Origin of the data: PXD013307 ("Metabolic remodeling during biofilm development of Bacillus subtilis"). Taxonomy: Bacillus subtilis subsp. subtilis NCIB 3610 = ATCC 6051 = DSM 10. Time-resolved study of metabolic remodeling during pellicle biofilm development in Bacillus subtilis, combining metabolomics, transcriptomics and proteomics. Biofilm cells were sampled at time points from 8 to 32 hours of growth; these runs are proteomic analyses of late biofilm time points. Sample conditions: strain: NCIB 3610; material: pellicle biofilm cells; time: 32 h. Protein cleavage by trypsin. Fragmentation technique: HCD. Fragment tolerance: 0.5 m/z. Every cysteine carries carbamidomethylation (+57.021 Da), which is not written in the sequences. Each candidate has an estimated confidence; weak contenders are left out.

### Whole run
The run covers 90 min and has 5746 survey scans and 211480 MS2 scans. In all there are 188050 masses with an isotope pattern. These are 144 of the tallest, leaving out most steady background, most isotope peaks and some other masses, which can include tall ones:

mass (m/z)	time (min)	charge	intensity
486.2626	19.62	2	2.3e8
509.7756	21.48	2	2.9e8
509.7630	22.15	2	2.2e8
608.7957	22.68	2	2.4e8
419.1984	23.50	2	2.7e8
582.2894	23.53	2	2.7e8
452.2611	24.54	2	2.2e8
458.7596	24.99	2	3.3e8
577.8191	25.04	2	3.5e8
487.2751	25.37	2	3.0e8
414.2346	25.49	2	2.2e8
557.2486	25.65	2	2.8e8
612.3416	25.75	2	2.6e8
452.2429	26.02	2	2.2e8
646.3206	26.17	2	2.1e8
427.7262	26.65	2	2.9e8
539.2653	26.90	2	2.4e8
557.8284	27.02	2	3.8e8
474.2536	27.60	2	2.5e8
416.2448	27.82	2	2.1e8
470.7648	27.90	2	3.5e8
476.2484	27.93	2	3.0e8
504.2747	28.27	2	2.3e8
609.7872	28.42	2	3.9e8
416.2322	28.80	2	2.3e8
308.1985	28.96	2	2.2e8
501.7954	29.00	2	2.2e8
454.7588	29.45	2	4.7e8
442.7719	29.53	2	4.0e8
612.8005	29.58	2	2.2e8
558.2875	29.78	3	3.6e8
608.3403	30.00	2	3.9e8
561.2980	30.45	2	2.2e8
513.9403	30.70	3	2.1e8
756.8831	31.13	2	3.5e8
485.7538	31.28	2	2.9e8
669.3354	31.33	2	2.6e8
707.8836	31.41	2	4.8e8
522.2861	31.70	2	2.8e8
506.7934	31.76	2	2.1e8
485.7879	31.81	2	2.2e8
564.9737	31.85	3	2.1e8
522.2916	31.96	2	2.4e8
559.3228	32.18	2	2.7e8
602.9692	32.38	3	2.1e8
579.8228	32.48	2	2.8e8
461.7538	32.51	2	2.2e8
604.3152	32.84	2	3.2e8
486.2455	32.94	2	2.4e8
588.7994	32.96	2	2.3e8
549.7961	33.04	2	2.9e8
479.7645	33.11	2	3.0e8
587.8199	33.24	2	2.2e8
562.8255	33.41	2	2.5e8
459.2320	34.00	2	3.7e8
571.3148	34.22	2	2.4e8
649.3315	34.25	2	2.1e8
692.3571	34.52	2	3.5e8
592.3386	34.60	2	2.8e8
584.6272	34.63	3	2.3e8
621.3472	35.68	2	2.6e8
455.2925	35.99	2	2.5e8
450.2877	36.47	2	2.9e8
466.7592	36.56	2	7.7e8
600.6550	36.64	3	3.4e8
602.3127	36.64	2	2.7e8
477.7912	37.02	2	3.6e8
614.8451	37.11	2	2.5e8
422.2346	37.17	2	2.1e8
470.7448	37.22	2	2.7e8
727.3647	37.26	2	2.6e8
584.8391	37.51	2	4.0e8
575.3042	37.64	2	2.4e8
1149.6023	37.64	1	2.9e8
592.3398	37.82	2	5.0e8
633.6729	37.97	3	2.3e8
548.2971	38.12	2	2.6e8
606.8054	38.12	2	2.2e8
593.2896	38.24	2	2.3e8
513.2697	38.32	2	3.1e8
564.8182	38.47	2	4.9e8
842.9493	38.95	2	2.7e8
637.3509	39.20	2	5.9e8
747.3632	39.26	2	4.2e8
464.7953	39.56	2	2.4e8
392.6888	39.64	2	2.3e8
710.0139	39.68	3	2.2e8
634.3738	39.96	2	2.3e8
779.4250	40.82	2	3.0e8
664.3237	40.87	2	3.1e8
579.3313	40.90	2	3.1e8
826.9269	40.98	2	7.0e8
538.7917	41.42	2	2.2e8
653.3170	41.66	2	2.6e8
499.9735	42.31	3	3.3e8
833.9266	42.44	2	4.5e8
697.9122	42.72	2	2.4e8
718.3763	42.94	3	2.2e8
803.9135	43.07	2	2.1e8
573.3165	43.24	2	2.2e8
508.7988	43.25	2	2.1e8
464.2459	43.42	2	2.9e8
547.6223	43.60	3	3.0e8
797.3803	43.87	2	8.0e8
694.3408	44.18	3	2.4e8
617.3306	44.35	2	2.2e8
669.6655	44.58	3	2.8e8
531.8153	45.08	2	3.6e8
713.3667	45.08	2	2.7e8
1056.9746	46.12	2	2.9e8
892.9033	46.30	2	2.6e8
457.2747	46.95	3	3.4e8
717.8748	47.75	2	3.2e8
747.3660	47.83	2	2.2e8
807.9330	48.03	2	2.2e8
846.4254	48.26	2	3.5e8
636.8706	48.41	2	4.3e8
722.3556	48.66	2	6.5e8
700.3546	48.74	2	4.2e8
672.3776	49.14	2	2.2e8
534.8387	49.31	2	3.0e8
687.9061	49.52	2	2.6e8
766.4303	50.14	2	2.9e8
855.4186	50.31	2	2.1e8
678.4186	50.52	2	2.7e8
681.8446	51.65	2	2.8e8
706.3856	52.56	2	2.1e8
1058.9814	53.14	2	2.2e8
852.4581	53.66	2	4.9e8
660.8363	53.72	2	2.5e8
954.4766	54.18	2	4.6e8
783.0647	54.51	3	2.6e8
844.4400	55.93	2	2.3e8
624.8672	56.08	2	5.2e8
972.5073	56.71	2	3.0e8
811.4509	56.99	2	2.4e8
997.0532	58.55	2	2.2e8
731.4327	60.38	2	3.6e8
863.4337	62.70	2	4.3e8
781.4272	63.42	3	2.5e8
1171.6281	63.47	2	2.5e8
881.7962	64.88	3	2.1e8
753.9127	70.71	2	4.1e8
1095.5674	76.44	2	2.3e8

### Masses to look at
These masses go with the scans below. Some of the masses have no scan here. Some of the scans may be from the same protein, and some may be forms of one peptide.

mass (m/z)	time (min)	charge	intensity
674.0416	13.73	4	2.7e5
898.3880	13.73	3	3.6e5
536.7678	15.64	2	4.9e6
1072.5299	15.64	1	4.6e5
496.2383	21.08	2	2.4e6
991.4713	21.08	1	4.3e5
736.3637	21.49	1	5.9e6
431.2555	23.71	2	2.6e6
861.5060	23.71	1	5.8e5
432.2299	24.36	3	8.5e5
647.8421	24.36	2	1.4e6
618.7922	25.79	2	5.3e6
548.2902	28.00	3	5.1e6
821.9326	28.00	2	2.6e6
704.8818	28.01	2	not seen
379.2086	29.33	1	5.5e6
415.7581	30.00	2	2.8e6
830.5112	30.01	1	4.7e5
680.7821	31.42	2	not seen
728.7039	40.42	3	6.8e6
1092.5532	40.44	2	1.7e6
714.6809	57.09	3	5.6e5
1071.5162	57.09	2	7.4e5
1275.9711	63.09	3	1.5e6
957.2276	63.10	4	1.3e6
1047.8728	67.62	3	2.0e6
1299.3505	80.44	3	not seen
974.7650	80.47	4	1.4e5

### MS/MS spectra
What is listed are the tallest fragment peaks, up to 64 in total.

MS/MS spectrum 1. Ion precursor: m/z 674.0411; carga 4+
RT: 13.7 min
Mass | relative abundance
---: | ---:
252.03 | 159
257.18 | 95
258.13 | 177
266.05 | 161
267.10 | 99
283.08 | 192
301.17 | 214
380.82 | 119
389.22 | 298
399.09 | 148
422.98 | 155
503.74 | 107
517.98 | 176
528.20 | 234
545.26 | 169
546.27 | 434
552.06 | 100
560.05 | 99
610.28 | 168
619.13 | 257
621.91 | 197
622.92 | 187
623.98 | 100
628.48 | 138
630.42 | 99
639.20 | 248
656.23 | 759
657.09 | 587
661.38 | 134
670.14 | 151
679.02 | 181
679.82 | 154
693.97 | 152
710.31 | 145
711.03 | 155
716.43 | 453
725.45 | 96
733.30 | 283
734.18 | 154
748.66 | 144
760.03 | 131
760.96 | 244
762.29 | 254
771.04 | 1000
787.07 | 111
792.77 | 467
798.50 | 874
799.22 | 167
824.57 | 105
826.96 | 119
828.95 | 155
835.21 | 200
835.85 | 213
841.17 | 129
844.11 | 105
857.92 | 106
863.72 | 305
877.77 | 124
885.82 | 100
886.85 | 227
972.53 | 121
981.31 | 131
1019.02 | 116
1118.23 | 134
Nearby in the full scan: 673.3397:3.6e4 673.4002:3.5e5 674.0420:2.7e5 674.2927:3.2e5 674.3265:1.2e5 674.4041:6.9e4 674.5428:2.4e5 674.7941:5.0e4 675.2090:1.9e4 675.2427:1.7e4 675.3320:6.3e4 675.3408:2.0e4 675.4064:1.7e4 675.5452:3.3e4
Interpretation: DGQNDQHQTEPSHTEQQNTENQK, very strong, 99%
Peaks accounted for:
m/z 389.22: y3
m/z 619.13: y5
m/z 733.30: y6
m/z 679.02: y11(2+)
m/z 771.04: y13(2+)
m/z 885.82: y15(2+)
m/z 798.50: y20(3+)
m/z 301.17: b3
m/z 258.13: y2-NH3
m/z 283.08: b3-H2O
m/z 734.18: y6 isotope

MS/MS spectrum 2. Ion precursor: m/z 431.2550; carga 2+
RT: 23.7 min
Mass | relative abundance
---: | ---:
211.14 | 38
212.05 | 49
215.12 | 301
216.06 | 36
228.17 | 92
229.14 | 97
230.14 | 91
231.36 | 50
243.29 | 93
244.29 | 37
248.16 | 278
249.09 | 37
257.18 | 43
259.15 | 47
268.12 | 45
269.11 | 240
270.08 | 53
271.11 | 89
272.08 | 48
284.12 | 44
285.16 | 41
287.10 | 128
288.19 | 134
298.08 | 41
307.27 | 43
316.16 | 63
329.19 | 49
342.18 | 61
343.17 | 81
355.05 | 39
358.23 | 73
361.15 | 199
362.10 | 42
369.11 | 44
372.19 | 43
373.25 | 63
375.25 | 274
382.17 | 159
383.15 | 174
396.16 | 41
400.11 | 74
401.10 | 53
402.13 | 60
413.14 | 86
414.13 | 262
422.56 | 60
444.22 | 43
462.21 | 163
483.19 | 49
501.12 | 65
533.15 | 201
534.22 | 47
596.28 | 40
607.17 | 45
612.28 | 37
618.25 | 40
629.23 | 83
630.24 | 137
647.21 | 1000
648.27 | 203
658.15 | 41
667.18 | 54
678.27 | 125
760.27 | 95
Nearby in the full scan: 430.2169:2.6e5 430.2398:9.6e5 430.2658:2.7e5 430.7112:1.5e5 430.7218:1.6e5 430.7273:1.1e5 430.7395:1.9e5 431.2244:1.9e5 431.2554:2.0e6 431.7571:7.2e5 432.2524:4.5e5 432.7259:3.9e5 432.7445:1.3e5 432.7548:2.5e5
Interpretation: TLNATLTK, very strong, 99%
Peaks accounted for:
m/z 248.16: y2
m/z 361.15: y3
m/z 462.21: y4
m/z 533.15: y5
m/z 647.21: y6
m/z 760.27: y7
m/z 215.12: b2
m/z 329.19: b3
m/z 400.11: b4
m/z 501.12: b5
m/z 343.17: y3-H2O
m/z 444.22: y4-H2O
m/z 629.23: y6-H2O
m/z 630.24: y6-NH3
m/z 382.17: b4-H2O
m/z 383.15: b4-NH3
m/z 483.19: b5-H2O
m/z 596.28: b6-H2O
m/z 362.10: y3 isotope
m/z 534.22: y5 isotope
m/z 648.27: y6 isotope

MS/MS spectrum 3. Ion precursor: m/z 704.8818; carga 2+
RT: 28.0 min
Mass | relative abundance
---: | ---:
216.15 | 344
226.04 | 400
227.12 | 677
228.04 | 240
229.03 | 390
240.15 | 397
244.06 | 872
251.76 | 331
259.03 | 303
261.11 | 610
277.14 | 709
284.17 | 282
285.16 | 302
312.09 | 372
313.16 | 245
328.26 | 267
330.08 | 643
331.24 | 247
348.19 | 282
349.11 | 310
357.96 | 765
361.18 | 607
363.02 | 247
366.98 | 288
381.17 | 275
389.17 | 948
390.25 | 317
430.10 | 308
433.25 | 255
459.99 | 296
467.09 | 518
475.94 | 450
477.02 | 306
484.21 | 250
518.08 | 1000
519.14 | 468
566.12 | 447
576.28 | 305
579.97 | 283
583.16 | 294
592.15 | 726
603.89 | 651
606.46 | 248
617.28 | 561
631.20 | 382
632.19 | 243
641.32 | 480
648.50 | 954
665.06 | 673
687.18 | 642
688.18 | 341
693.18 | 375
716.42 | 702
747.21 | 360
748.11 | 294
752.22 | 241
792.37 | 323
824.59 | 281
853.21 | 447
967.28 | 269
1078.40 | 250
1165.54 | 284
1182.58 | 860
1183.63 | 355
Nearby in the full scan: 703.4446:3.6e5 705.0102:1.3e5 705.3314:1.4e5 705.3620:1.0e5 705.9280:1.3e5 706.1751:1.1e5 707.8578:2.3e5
Interpretation: IITNNHVVEGANK, very strong, 99%
Peaks accounted for:
m/z 261.11: y2
m/z 389.17: y4
m/z 518.08: y5
m/z 617.28: y6
m/z 716.42: y7
m/z 484.21: y9(2+)
m/z 1182.58: y11
m/z 648.50: y12(2+)
m/z 227.12: b2
m/z 328.26: b3
m/z 792.37: b7
m/z 1165.54: y11-NH3
m/z 390.25: y4 isotope
m/z 519.14: y5 isotope
m/z 1183.63: y11 isotope

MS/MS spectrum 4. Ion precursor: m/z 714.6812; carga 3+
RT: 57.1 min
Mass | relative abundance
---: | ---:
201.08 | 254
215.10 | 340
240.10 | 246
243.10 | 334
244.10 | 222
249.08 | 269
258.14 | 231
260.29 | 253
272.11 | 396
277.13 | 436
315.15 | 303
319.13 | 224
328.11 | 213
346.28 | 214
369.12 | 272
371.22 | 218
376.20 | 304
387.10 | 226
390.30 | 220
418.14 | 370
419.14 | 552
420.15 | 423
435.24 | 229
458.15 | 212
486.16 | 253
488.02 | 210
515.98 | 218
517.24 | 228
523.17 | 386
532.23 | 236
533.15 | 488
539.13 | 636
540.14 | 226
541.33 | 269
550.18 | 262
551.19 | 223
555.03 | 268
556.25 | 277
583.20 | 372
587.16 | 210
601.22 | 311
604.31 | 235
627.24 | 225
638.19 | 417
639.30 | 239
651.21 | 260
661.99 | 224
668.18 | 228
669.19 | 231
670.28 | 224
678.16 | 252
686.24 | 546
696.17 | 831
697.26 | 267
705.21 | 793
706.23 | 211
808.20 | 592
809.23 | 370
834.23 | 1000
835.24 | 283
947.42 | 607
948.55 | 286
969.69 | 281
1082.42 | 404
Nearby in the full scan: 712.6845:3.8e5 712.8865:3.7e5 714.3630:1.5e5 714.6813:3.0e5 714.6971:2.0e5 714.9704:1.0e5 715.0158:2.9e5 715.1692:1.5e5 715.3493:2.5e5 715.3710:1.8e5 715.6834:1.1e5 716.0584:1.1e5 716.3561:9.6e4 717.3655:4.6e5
Interpretation: AAYDQFEQELLETSQELK, strong, 90%
Peaks accounted for:
m/z 260.29: y2
m/z 517.24: y4
m/z 604.31: y5
m/z 705.21: y6
m/z 834.23: y7
m/z 947.42: y8
m/z 696.17: b6
m/z 1082.42: b9
m/z 678.16: b6-H2O
m/z 668.18: a6
m/z 697.26: b6 isotope
m/z 706.23: y6 isotope
m/z 835.24: y7 isotope
m/z 948.55: y8 isotope

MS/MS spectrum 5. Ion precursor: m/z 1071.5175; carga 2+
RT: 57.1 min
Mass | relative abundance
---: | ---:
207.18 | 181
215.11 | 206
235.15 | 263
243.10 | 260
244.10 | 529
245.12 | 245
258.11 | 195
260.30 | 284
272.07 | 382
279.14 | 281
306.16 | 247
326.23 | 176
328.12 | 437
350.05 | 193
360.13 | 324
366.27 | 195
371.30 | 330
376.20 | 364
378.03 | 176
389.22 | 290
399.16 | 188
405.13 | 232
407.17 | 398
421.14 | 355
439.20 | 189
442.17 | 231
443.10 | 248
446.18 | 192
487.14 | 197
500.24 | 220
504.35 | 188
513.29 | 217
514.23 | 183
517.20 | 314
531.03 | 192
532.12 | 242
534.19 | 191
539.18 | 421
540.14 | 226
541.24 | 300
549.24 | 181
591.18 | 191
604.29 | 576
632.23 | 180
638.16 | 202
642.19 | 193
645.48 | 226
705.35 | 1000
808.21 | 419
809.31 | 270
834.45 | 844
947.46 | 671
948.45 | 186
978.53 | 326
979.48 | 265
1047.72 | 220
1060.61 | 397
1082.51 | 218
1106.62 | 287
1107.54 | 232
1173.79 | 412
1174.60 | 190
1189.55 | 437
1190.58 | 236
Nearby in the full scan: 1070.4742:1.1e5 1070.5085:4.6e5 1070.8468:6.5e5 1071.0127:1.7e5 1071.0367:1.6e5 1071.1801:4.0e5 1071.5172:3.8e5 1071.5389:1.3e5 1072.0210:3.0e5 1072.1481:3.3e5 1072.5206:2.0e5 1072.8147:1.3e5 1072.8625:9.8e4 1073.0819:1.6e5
Same neutral mass as scan 4, at another charge and at about the same time. The peaks in common include that scan's b9, y2, y4, y5, y6, y7 and y8.
Interpretation: AAYDQFEQELLETSQELK, very strong, 99%
Peaks accounted for:
m/z 260.30: y2
m/z 389.22: y3
m/z 517.20: y4
m/z 604.29: y5
m/z 705.35: y6
m/z 834.45: y7
m/z 947.46: y8
m/z 1060.61: y9
m/z 1189.55: y10
m/z 306.16: b3
m/z 421.14: b4
m/z 549.24: b5
m/z 1082.51: b9
m/z 243.10: y2-NH3
m/z 500.24: y4-NH3
m/z 532.12: b5-NH3
m/z 808.21: b7-NH3
m/z 809.31: b7-NH3 isotope
m/z 948.45: y8 isotope
m/z 1190.58: y10 isotope

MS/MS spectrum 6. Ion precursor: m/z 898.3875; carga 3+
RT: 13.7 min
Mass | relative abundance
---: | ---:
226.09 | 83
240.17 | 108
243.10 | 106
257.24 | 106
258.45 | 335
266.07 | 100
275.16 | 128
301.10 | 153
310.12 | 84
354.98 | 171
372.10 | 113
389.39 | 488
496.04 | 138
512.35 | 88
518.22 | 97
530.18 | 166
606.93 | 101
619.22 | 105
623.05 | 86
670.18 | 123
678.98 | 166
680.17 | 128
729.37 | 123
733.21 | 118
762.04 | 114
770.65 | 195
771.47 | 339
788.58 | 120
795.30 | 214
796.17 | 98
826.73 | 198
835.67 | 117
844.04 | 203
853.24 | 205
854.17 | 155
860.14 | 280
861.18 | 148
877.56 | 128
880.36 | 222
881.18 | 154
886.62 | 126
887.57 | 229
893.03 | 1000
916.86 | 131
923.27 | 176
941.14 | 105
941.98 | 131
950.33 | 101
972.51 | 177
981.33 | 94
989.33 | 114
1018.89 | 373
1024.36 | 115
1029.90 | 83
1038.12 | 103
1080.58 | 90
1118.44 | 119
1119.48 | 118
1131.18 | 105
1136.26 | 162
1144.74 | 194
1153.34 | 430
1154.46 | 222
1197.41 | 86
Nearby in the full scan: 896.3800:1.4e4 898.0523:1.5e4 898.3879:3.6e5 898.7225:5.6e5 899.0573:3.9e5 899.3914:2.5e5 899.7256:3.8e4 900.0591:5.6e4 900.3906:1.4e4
Same neutral mass as scan 1, in a different charge state and at about the same time. Recurring here: that scan's b3, y3, y5, y6 and y11(2+).
Interpretation: DGQNDQHQTEPSHTEQQNTENQK, very strong, 99%
Peaks accounted for:
m/z 275.16: y2
m/z 389.39: y3
m/z 518.22: y4
m/z 619.22: y5
m/z 310.12: y5(2+)
m/z 733.21: y6
m/z 989.33: y8
m/z 1118.44: y9
m/z 678.98: y11(2+)
m/z 1018.89: y17(2+)
m/z 301.10: b3
m/z 530.18: b5
m/z 795.30: b7
m/z 923.27: b8
m/z 1024.36: b9
m/z 788.58: b14(2+)
m/z 916.86: b16(2+)
m/z 1038.12: b18(2+)
m/z 1153.34: b20(2+) or b10
m/z 796.17: b7 isotope

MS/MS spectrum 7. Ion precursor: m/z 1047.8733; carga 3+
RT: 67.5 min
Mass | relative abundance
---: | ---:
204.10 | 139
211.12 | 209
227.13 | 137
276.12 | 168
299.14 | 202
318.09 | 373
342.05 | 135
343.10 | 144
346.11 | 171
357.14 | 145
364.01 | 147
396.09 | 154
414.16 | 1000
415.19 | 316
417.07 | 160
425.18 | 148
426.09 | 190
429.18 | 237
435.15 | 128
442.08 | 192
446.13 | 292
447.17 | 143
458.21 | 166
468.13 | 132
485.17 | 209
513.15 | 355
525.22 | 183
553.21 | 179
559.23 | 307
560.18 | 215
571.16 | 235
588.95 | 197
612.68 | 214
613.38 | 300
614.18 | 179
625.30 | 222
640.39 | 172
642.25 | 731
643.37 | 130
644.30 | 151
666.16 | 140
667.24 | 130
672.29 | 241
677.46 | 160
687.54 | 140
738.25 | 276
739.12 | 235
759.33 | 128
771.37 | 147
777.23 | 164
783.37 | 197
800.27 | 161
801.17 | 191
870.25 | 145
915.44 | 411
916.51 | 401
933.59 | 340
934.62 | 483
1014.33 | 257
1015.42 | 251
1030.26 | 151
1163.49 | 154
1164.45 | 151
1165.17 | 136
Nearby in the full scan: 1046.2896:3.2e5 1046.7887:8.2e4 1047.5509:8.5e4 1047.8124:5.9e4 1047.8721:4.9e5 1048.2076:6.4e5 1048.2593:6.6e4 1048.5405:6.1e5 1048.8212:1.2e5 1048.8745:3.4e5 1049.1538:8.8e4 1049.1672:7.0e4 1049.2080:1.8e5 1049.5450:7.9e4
Interpretation: VSESGVESLGFAIPSNDVEPIVDQLLQNGK, strong, 90%
Peaks accounted for:
m/z 204.10: y2
m/z 318.09: y3
m/z 446.13: y4
m/z 672.29: y6
m/z 800.27: y7
m/z 915.44: y8
m/z 458.21: y8(2+)
m/z 677.46: y12(2+)
m/z 933.59: y17(2+)
m/z 1163.49: b12
m/z 783.37: y7-NH3
m/z 442.08: b5-H2O
m/z 559.23: y5 or b6

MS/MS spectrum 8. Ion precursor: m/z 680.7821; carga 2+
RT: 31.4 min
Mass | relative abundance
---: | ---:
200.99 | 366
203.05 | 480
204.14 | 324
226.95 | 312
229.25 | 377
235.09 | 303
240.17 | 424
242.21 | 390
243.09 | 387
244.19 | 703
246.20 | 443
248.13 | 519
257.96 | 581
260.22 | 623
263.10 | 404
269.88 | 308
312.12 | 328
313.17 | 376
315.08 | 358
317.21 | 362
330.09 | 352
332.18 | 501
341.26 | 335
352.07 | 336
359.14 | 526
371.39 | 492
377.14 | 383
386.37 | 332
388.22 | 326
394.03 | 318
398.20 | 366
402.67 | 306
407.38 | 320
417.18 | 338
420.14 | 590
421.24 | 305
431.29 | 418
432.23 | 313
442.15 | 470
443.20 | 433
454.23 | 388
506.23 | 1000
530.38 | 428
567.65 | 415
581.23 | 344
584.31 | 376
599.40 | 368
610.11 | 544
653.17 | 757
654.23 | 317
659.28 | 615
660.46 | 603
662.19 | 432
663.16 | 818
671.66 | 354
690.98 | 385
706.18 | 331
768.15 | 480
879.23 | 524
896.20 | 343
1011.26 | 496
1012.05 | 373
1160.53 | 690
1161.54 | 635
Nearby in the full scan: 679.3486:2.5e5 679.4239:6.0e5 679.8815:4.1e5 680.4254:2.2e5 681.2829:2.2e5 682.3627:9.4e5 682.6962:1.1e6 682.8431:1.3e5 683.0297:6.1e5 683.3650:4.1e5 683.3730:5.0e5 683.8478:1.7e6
Interpretation: DSFDQDFEETK, very strong, 99%
Peaks accounted for:
m/z 248.13: y2
m/z 377.14: y3
m/z 506.23: y4
m/z 653.17: y5
m/z 768.15: y6
m/z 896.20: y7
m/z 1011.26: y8
m/z 203.05: b2
m/z 671.66: p-H2O(2+)
m/z 654.23: y5 isotope

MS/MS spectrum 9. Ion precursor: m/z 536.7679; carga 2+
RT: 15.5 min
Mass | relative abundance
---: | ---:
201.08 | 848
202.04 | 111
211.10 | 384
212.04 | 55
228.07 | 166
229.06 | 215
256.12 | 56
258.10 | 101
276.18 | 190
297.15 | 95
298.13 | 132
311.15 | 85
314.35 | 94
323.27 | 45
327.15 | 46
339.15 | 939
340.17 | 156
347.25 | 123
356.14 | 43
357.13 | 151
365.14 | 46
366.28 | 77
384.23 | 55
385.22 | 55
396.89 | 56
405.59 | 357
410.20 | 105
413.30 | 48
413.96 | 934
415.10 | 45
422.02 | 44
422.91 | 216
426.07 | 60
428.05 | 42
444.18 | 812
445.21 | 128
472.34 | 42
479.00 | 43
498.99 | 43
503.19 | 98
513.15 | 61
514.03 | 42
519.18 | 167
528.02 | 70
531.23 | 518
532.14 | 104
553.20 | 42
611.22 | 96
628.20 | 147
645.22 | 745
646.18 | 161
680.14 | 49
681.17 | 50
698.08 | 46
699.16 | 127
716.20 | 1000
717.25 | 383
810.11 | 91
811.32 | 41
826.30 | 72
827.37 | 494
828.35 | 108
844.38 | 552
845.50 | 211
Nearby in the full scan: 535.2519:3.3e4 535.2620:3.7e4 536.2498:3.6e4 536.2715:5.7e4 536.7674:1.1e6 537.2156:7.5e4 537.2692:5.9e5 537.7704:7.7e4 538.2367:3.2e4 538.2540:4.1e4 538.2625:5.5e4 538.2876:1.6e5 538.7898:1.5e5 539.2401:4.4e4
Interpretation: EVQANSPAEK, very strong, 99%
Peaks accounted for:
m/z 276.18: y2
m/z 347.25: y3
m/z 444.18: y4
m/z 531.23: y5
m/z 645.22: y6
m/z 323.27: y6(2+)
m/z 716.20: y7
m/z 844.38: y8
m/z 422.91: y8(2+)
m/z 472.34: y9(2+)
m/z 229.06: b2
m/z 357.13: b3
m/z 428.05: b4
m/z 258.10: y2-H2O
m/z 513.15: y5-H2O
m/z 628.20: y6-NH3
m/z 826.30: y8-H2O
m/z 211.10: b2-H2O
m/z 339.15: b3-H2O
m/z 410.20: b4-H2O
m/z 611.22: b6-H2O
m/z 201.08: a2
m/z 445.21: y4 isotope
m/z 532.14: y5 isotope
m/z 646.18: y6 isotope
m/z 717.25: y7 isotope
m/z 845.50: y8 isotope

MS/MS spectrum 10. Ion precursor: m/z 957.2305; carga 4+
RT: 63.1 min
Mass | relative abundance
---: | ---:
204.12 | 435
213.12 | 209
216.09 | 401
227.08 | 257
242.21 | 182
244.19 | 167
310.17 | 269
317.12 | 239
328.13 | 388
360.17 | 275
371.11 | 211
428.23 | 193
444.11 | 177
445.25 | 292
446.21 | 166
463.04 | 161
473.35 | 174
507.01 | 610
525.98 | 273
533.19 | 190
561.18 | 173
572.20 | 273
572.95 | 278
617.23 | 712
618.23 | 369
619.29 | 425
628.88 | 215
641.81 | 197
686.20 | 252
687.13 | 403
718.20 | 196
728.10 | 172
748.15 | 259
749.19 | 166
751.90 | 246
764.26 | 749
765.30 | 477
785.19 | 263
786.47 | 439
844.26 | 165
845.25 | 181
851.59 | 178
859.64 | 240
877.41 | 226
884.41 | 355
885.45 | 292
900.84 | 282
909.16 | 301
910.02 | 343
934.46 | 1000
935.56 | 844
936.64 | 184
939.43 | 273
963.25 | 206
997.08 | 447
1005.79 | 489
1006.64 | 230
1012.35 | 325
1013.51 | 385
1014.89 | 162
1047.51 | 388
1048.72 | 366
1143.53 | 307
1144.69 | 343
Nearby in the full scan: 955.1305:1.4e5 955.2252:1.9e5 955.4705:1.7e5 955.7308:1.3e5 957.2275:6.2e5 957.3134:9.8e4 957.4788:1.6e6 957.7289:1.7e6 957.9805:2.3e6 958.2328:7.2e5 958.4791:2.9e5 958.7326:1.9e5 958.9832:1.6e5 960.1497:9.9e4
Interpretation: VDRPFLGVQMIDMSQVPETYQENTLGLFGDQLGK, very strong, 99%
Peaks accounted for:
m/z 204.12: y2
m/z 317.12: y3
m/z 445.25: y4
m/z 617.23: y6
m/z 764.26: y7
m/z 877.41: y8
m/z 934.46: y9
m/z 1047.51: y10
m/z 1005.79: y18(2+)
m/z 371.11: b3
m/z 884.41: b8
m/z 1012.35: b9
m/z 507.01: b9(2+)
m/z 1143.53: b10
m/z 572.20: b10(2+)
m/z 628.88: b11(2+)
m/z 686.20: b12(2+)
m/z 751.90: b13(2+)
m/z 859.64: b15(2+)
m/z 909.16: b16(2+)
m/z 618.23: y6 isotope
m/z 765.30: y7 isotope

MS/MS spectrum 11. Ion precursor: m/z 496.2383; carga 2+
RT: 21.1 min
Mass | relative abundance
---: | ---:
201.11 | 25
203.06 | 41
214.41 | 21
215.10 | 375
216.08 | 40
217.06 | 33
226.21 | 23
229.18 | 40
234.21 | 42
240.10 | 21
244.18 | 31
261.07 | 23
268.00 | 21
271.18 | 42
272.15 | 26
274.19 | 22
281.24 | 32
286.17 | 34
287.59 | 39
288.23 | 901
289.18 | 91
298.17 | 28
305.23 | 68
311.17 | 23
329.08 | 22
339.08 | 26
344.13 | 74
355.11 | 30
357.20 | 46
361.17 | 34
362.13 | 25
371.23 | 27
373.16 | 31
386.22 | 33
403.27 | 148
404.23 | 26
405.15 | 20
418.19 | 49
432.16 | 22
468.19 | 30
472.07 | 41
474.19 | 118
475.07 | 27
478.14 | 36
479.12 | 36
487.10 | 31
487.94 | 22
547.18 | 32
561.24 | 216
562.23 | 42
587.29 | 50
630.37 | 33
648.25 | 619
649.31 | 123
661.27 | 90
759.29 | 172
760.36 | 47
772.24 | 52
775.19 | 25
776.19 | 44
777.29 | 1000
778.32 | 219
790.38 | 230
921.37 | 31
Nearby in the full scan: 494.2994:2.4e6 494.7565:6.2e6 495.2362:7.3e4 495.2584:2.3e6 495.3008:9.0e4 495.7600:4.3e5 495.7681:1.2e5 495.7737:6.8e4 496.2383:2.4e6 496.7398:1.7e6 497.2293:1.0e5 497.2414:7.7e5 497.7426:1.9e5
Interpretation: DVESSADIR, very strong, 99%
Peaks accounted for:
m/z 288.23: y2
m/z 403.27: y3
m/z 474.19: y4
m/z 561.24: y5
m/z 648.25: y6
m/z 777.29: y7
m/z 215.10: b2
m/z 344.13: b3
m/z 271.18: y2-NH3
m/z 386.22: y3-NH3
m/z 630.37: y6-H2O
m/z 759.29: y7-H2O
m/z 404.23: y3 isotope
m/z 475.07: y4 isotope
m/z 562.23: y5 isotope
m/z 649.31: y6 isotope
m/z 778.32: y7 isotope

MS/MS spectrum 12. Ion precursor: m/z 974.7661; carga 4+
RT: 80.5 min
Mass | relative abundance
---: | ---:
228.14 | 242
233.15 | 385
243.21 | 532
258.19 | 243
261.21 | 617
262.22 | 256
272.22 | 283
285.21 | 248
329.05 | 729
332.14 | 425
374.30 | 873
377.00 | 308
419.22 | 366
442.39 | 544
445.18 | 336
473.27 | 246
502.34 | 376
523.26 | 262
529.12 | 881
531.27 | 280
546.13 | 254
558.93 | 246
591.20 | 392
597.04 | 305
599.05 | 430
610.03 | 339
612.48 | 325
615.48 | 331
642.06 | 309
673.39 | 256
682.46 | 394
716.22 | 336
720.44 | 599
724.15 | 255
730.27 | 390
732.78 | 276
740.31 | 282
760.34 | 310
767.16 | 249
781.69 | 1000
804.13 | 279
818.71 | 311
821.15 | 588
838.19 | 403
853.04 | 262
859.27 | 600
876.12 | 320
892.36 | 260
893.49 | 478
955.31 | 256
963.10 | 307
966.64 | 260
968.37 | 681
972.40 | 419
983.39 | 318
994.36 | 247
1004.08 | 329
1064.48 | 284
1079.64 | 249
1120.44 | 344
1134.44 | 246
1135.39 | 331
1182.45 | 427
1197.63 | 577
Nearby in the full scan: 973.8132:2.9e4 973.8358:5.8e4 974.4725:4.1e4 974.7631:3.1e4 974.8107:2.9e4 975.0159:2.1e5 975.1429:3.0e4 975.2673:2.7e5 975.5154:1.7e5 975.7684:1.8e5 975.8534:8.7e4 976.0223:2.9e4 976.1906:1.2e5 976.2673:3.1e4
Interpretation: AAWLSPILGGIIGGGLMLGIAPYLPSDQNQATETASANK, strong, 90%
Peaks accounted for:
m/z 261.21: y2
m/z 332.14: y3
m/z 419.22: y4
m/z 591.20: y6
m/z 720.44: y7
m/z 821.15: y8
m/z 892.36: y9
m/z 1134.44: y11
m/z 732.78: y14(2+)
m/z 329.05: b3
m/z 529.12: b5
m/z 966.64: b10
m/z 1079.64: b11
m/z 473.27: y5-NH3

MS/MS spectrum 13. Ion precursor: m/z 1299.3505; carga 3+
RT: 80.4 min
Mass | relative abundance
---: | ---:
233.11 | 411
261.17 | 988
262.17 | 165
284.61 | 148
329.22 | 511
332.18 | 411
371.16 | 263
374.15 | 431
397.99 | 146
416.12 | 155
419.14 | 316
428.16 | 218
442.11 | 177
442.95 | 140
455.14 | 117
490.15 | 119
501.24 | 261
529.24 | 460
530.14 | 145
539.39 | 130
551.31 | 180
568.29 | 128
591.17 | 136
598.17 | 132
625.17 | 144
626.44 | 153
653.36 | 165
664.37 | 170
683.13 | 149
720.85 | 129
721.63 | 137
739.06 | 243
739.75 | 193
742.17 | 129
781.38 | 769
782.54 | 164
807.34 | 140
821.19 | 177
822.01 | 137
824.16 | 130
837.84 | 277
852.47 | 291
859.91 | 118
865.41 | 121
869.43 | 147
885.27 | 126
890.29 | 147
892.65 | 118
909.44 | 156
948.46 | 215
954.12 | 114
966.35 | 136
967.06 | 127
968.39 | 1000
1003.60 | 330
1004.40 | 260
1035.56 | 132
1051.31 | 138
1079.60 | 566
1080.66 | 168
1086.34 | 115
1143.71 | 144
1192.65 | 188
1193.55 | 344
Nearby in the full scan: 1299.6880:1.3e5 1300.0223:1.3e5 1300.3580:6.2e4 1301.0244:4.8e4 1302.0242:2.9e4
Same neutral mass as scan 12, in a different charge state and at about the same time. Shared peaks include that scan's b5, b10, b11, y2, y3, y4, y6 and y8.
Interpretation: AAWLSPILGGIIGGGLMLGIAPYLPSDQNQATETASANK, very strong, 99%
Peaks accounted for:
m/z 261.17: y2
m/z 332.18: y3
m/z 419.14: y4
m/z 490.15: y5
m/z 591.17: y6
m/z 821.19: y8
m/z 781.38: y15(2+)
m/z 837.84: y16(2+)
m/z 968.39: y18(2+)
m/z 1003.60: y19(2+)
m/z 329.22: b3
m/z 442.11: b4
m/z 529.24: b5
m/z 626.44: b6
m/z 852.47: b8
m/z 909.44: b9
m/z 966.35: b10
m/z 1079.60: b11
m/z 1192.65: b12
m/z 948.46: b10-H2O
m/z 530.14: b5 isotope
m/z 1080.66: b11 isotope

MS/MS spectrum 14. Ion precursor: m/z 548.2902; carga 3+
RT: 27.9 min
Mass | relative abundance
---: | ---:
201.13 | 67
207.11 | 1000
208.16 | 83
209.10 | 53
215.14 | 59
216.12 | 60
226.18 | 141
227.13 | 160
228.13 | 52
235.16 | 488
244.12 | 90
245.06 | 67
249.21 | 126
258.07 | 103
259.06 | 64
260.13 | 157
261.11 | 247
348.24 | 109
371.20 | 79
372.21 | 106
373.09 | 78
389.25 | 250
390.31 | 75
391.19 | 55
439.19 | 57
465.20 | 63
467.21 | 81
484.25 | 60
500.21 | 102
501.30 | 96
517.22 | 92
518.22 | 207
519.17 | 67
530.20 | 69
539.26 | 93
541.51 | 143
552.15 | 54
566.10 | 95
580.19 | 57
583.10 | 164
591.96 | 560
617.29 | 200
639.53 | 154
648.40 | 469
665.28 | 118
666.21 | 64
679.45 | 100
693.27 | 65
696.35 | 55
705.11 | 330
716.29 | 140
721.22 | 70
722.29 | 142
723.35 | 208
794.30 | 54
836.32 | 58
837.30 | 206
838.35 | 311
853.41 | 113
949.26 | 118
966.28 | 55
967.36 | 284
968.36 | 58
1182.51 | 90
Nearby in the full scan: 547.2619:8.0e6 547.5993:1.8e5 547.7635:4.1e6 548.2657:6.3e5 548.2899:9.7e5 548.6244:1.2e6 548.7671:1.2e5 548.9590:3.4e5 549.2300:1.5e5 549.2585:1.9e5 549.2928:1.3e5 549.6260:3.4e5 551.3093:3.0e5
Compared with scan 3, the neutral mass is about 234.10 Da heavier. Recurring here: that scan's y2, y4, y5, y6, y7, y9(2+), y11 and y12(2+).
Interpretation: AYIITNNHVVEGANK, very strong, 99%
Peaks accounted for:
m/z 261.11: y2
m/z 389.25: y4
m/z 518.22: y5
m/z 617.29: y6
m/z 716.29: y7
m/z 853.41: y8
m/z 967.36: y9
m/z 484.25: y9(2+)
m/z 541.51: y10(2+)
m/z 1182.51: y11
m/z 591.96: y11(2+)
m/z 648.40: y12(2+)
m/z 705.11: y13(2+)
m/z 235.16: b2
m/z 348.24: b3
m/z 244.12: y2-NH3
m/z 371.20: y4-H2O
m/z 372.21: y4-NH3
m/z 500.21: y5-H2O
m/z 639.53: y12-H2O(2+)
m/z 207.11: a2
m/z 390.31: y4 isotope
m/z 519.17: y5 isotope
m/z 968.36: y9 isotope

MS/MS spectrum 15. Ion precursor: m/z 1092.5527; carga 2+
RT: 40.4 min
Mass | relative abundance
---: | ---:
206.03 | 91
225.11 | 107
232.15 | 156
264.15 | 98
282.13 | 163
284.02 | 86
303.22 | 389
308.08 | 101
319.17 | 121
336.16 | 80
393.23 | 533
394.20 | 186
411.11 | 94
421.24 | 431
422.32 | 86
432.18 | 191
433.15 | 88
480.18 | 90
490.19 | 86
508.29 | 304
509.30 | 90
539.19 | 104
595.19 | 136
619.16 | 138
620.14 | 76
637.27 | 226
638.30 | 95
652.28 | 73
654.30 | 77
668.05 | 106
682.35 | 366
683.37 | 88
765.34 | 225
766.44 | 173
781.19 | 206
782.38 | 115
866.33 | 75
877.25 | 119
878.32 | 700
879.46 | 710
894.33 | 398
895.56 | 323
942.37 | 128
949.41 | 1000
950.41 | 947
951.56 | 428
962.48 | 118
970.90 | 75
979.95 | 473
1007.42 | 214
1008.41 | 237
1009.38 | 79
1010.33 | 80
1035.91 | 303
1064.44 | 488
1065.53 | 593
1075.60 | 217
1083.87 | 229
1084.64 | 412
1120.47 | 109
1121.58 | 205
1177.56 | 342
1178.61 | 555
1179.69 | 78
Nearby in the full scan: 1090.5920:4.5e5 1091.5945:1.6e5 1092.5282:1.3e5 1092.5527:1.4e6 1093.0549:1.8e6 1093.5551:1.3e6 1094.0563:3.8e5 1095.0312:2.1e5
Interpretation: LIGHSEQELLDAPVSYEAGR, very strong, 99%
Peaks accounted for:
m/z 232.15: y2
m/z 303.22: y3
m/z 432.18: y4
m/z 595.19: y5
m/z 682.35: y6
m/z 781.19: y7
m/z 878.32: y8
m/z 949.41: y9
m/z 1064.44: y10
m/z 1177.56: y11
m/z 979.95: y18(2+)
m/z 1035.91: y19(2+)
m/z 284.02: b3
m/z 421.24: b4
m/z 508.29: b5
m/z 637.27: b6
m/z 765.34: b7
m/z 894.33: b8
m/z 1007.42: b9
m/z 1120.47: b10
m/z 654.30: b12(2+)
m/z 490.19: b5-H2O
m/z 393.23: a4
m/z 480.18: a5
m/z 866.33: a8
m/z 422.32: b4 isotope
m/z 509.30: b5 isotope
m/z 638.30: b6 isotope
m/z 683.37: y6 isotope
m/z 782.38: y7 isotope

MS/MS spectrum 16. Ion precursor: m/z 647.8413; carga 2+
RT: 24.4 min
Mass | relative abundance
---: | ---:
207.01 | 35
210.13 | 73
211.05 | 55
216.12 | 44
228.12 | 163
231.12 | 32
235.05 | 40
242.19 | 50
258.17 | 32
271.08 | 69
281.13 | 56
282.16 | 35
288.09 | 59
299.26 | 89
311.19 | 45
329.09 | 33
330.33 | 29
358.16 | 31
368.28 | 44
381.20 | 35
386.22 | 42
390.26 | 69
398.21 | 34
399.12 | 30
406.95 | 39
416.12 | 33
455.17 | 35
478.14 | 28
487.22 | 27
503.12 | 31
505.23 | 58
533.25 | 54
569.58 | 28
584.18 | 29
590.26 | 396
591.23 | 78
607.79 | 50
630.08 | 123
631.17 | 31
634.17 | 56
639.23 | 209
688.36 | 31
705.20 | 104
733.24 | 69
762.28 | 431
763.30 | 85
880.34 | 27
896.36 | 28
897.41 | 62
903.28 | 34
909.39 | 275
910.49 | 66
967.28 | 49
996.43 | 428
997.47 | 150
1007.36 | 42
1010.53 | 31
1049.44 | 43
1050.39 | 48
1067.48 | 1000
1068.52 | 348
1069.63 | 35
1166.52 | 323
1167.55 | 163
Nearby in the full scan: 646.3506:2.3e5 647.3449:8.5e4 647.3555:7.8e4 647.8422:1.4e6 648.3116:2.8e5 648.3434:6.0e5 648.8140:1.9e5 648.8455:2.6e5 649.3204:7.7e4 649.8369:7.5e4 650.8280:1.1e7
Interpretation: KVASFGDSSQLR, very strong, 99%
Peaks accounted for:
m/z 288.09: y2
m/z 416.12: y3
m/z 503.12: y4
m/z 762.28: y7
m/z 909.39: y8
m/z 455.17: y8(2+)
m/z 996.43: y9
m/z 1067.48: y10
m/z 1166.52: y11
m/z 228.12: b2
m/z 299.26: b3
m/z 386.22: b4
m/z 533.25: b5
m/z 1007.36: b10
m/z 398.21: y3-H2O
m/z 1049.44: y10-H2O
m/z 1050.39: y10-NH3
m/z 210.13: b2-H2O
m/z 281.13: b3-H2O
m/z 368.28: b4-H2O
m/z 358.16: a4
m/z 505.23: a5
m/z 590.26: y5 or b6
m/z 705.20: y6 or b7
m/z 763.30: y7 isotope
m/z 910.49: y8 isotope
m/z 997.47: y9 isotope
m/z 1068.52: y10 isotope
m/z 1167.55: y11 isotope

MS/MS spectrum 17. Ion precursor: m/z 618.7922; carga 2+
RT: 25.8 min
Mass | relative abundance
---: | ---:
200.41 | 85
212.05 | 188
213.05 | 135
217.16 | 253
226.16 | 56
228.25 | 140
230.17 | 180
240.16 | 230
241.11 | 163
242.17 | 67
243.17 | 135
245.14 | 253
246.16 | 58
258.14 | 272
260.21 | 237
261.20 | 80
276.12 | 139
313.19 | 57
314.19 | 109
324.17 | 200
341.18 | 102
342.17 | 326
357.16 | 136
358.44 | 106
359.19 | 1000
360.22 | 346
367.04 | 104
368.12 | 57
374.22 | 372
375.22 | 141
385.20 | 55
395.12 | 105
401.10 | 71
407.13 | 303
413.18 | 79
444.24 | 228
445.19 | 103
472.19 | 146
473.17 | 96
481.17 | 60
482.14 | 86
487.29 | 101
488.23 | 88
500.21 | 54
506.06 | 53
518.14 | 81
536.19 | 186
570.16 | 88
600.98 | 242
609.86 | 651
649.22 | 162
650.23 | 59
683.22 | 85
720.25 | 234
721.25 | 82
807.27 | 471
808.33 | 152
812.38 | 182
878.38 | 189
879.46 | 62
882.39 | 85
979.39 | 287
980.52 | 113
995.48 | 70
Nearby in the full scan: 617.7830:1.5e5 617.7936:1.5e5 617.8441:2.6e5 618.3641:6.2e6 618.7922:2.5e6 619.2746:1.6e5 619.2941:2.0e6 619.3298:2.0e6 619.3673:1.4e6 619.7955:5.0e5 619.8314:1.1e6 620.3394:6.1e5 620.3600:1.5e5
Interpretation: QETASALEMEK, very strong, 99%
Peaks accounted for:
m/z 276.12: y2
m/z 407.13: y3
m/z 536.19: y4
m/z 649.22: y5
m/z 720.25: y6
m/z 807.27: y7
m/z 878.38: y8
m/z 979.39: y9
m/z 258.14: b2
m/z 359.19: b3
m/z 518.14: y4-H2O
m/z 341.18: b3-H2O
m/z 413.18: b4-NH3
m/z 500.21: b5-NH3
m/z 570.16: b6-H2O
m/z 683.22: b7-H2O
m/z 812.38: b8-H2O
m/z 609.86: p-H2O(2+)
m/z 360.22: b3 isotope
m/z 650.23: y5 isotope
m/z 721.25: y6 isotope
m/z 808.33: y7 isotope
m/z 879.46: y8 isotope
m/z 980.52: y9 isotope

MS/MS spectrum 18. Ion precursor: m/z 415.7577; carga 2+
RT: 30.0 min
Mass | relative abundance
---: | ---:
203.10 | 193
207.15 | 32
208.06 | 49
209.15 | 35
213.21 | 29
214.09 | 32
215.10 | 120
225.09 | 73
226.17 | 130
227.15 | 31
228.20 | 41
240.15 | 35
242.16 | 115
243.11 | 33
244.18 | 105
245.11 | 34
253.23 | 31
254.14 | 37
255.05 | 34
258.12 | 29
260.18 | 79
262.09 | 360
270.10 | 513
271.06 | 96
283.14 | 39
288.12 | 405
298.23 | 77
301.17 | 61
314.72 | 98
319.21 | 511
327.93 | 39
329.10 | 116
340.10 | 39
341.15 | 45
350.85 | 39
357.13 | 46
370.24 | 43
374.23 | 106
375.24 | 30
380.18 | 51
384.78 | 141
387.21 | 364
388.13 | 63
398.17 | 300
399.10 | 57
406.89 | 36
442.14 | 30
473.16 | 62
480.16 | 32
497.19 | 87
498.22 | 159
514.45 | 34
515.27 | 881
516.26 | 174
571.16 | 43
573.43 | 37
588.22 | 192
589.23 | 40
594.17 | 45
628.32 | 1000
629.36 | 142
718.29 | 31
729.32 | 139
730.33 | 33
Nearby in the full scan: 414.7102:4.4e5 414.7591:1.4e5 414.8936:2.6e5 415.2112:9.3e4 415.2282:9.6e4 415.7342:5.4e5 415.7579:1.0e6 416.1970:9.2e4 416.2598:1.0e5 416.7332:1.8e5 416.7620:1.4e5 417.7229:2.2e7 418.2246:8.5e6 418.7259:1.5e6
Interpretation: TTIQVLR, strong, 85%
Peaks accounted for:
m/z 387.21: y3
m/z 515.27: y4
m/z 628.32: y5
m/z 314.72: y5(2+)
m/z 729.32: y6
m/z 203.10: b2
m/z 270.10: y2-H2O
m/z 498.22: y4-NH3
m/z 288.12: y2 or a3
m/z 388.13: y3 isotope
m/z 516.26: y4 isotope
m/z 629.36: y5 isotope
m/z 730.33: y6 isotope

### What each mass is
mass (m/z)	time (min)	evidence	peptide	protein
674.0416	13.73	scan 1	DGQNDQHQTEPSHTEQQNTENQK	htrB
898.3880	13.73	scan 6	DGQNDQHQTEPSHTEQQNTENQK	htrB
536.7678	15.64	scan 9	EVQANSPAEK	htrB
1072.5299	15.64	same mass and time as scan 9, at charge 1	EVQANSPAEK	htrB
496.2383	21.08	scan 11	DVESSADIR	htrB
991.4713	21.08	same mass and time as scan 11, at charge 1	DVESSADIR	htrB
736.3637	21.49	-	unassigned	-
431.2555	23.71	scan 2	TLNATLTK	htrB
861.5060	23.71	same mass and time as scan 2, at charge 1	TLNATLTK	htrB
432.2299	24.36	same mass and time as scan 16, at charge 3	KVASFGDSSQLR	htrB
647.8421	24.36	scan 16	KVASFGDSSQLR	htrB
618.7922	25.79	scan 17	QETASALEMEK	htrB
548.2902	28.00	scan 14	AYIITNNHVVEGANK	htrB
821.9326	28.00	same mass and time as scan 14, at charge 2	AYIITNNHVVEGANK	htrB
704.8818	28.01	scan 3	IITNNHVVEGANK	htrB
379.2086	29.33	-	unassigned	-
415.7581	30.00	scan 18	TTIQVLR	htrB
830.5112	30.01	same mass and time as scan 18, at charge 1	TTIQVLR	htrB
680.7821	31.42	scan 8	DSFDQDFEETK	yfjA
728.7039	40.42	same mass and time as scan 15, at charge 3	LIGHSEQELLDAPVSYEAGR	htrB
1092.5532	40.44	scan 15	LIGHSEQELLDAPVSYEAGR	htrB
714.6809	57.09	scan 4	AAYDQFEQELLETSQELK	yfjA
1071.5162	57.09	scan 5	AAYDQFEQELLETSQELK	yfjA
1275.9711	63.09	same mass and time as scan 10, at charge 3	VDRPFLGVQMIDMSQVPETYQENTLGLFGDQLGK	htrB
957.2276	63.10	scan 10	VDRPFLGVQMIDMSQVPETYQENTLGLFGDQLGK	htrB
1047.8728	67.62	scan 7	VSESGVESLGFAIPSNDVEPIVDQLLQNGK	htrB
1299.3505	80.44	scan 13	AAWLSPILGGIIGGGLMLGIAPYLPSDQNQATETASANK	htrB
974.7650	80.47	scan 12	AAWLSPILGGIIGGGLMLGIAPYLPSDQNQATETASANK	htrB

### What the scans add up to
- Scans 1, 2, 3, 6, 7, 9, 10, 11, 12, 13, 14, 15, 16, 17 and 18: 13 peptides of Serine protease Do-like HtrB (htrB, Q9R9I1). These scans cover residues 6-59, 72-110, 180-194, 230-241, 317-380, 386-395, 411-419, 432-438 and 444-451 of its 458 residues.
- Scans 4, 5 and 8: 2 peptides of Uncharacterized protein YfjA (yfjA, O31558). These scans cover residues 44-72 of its 104 residues.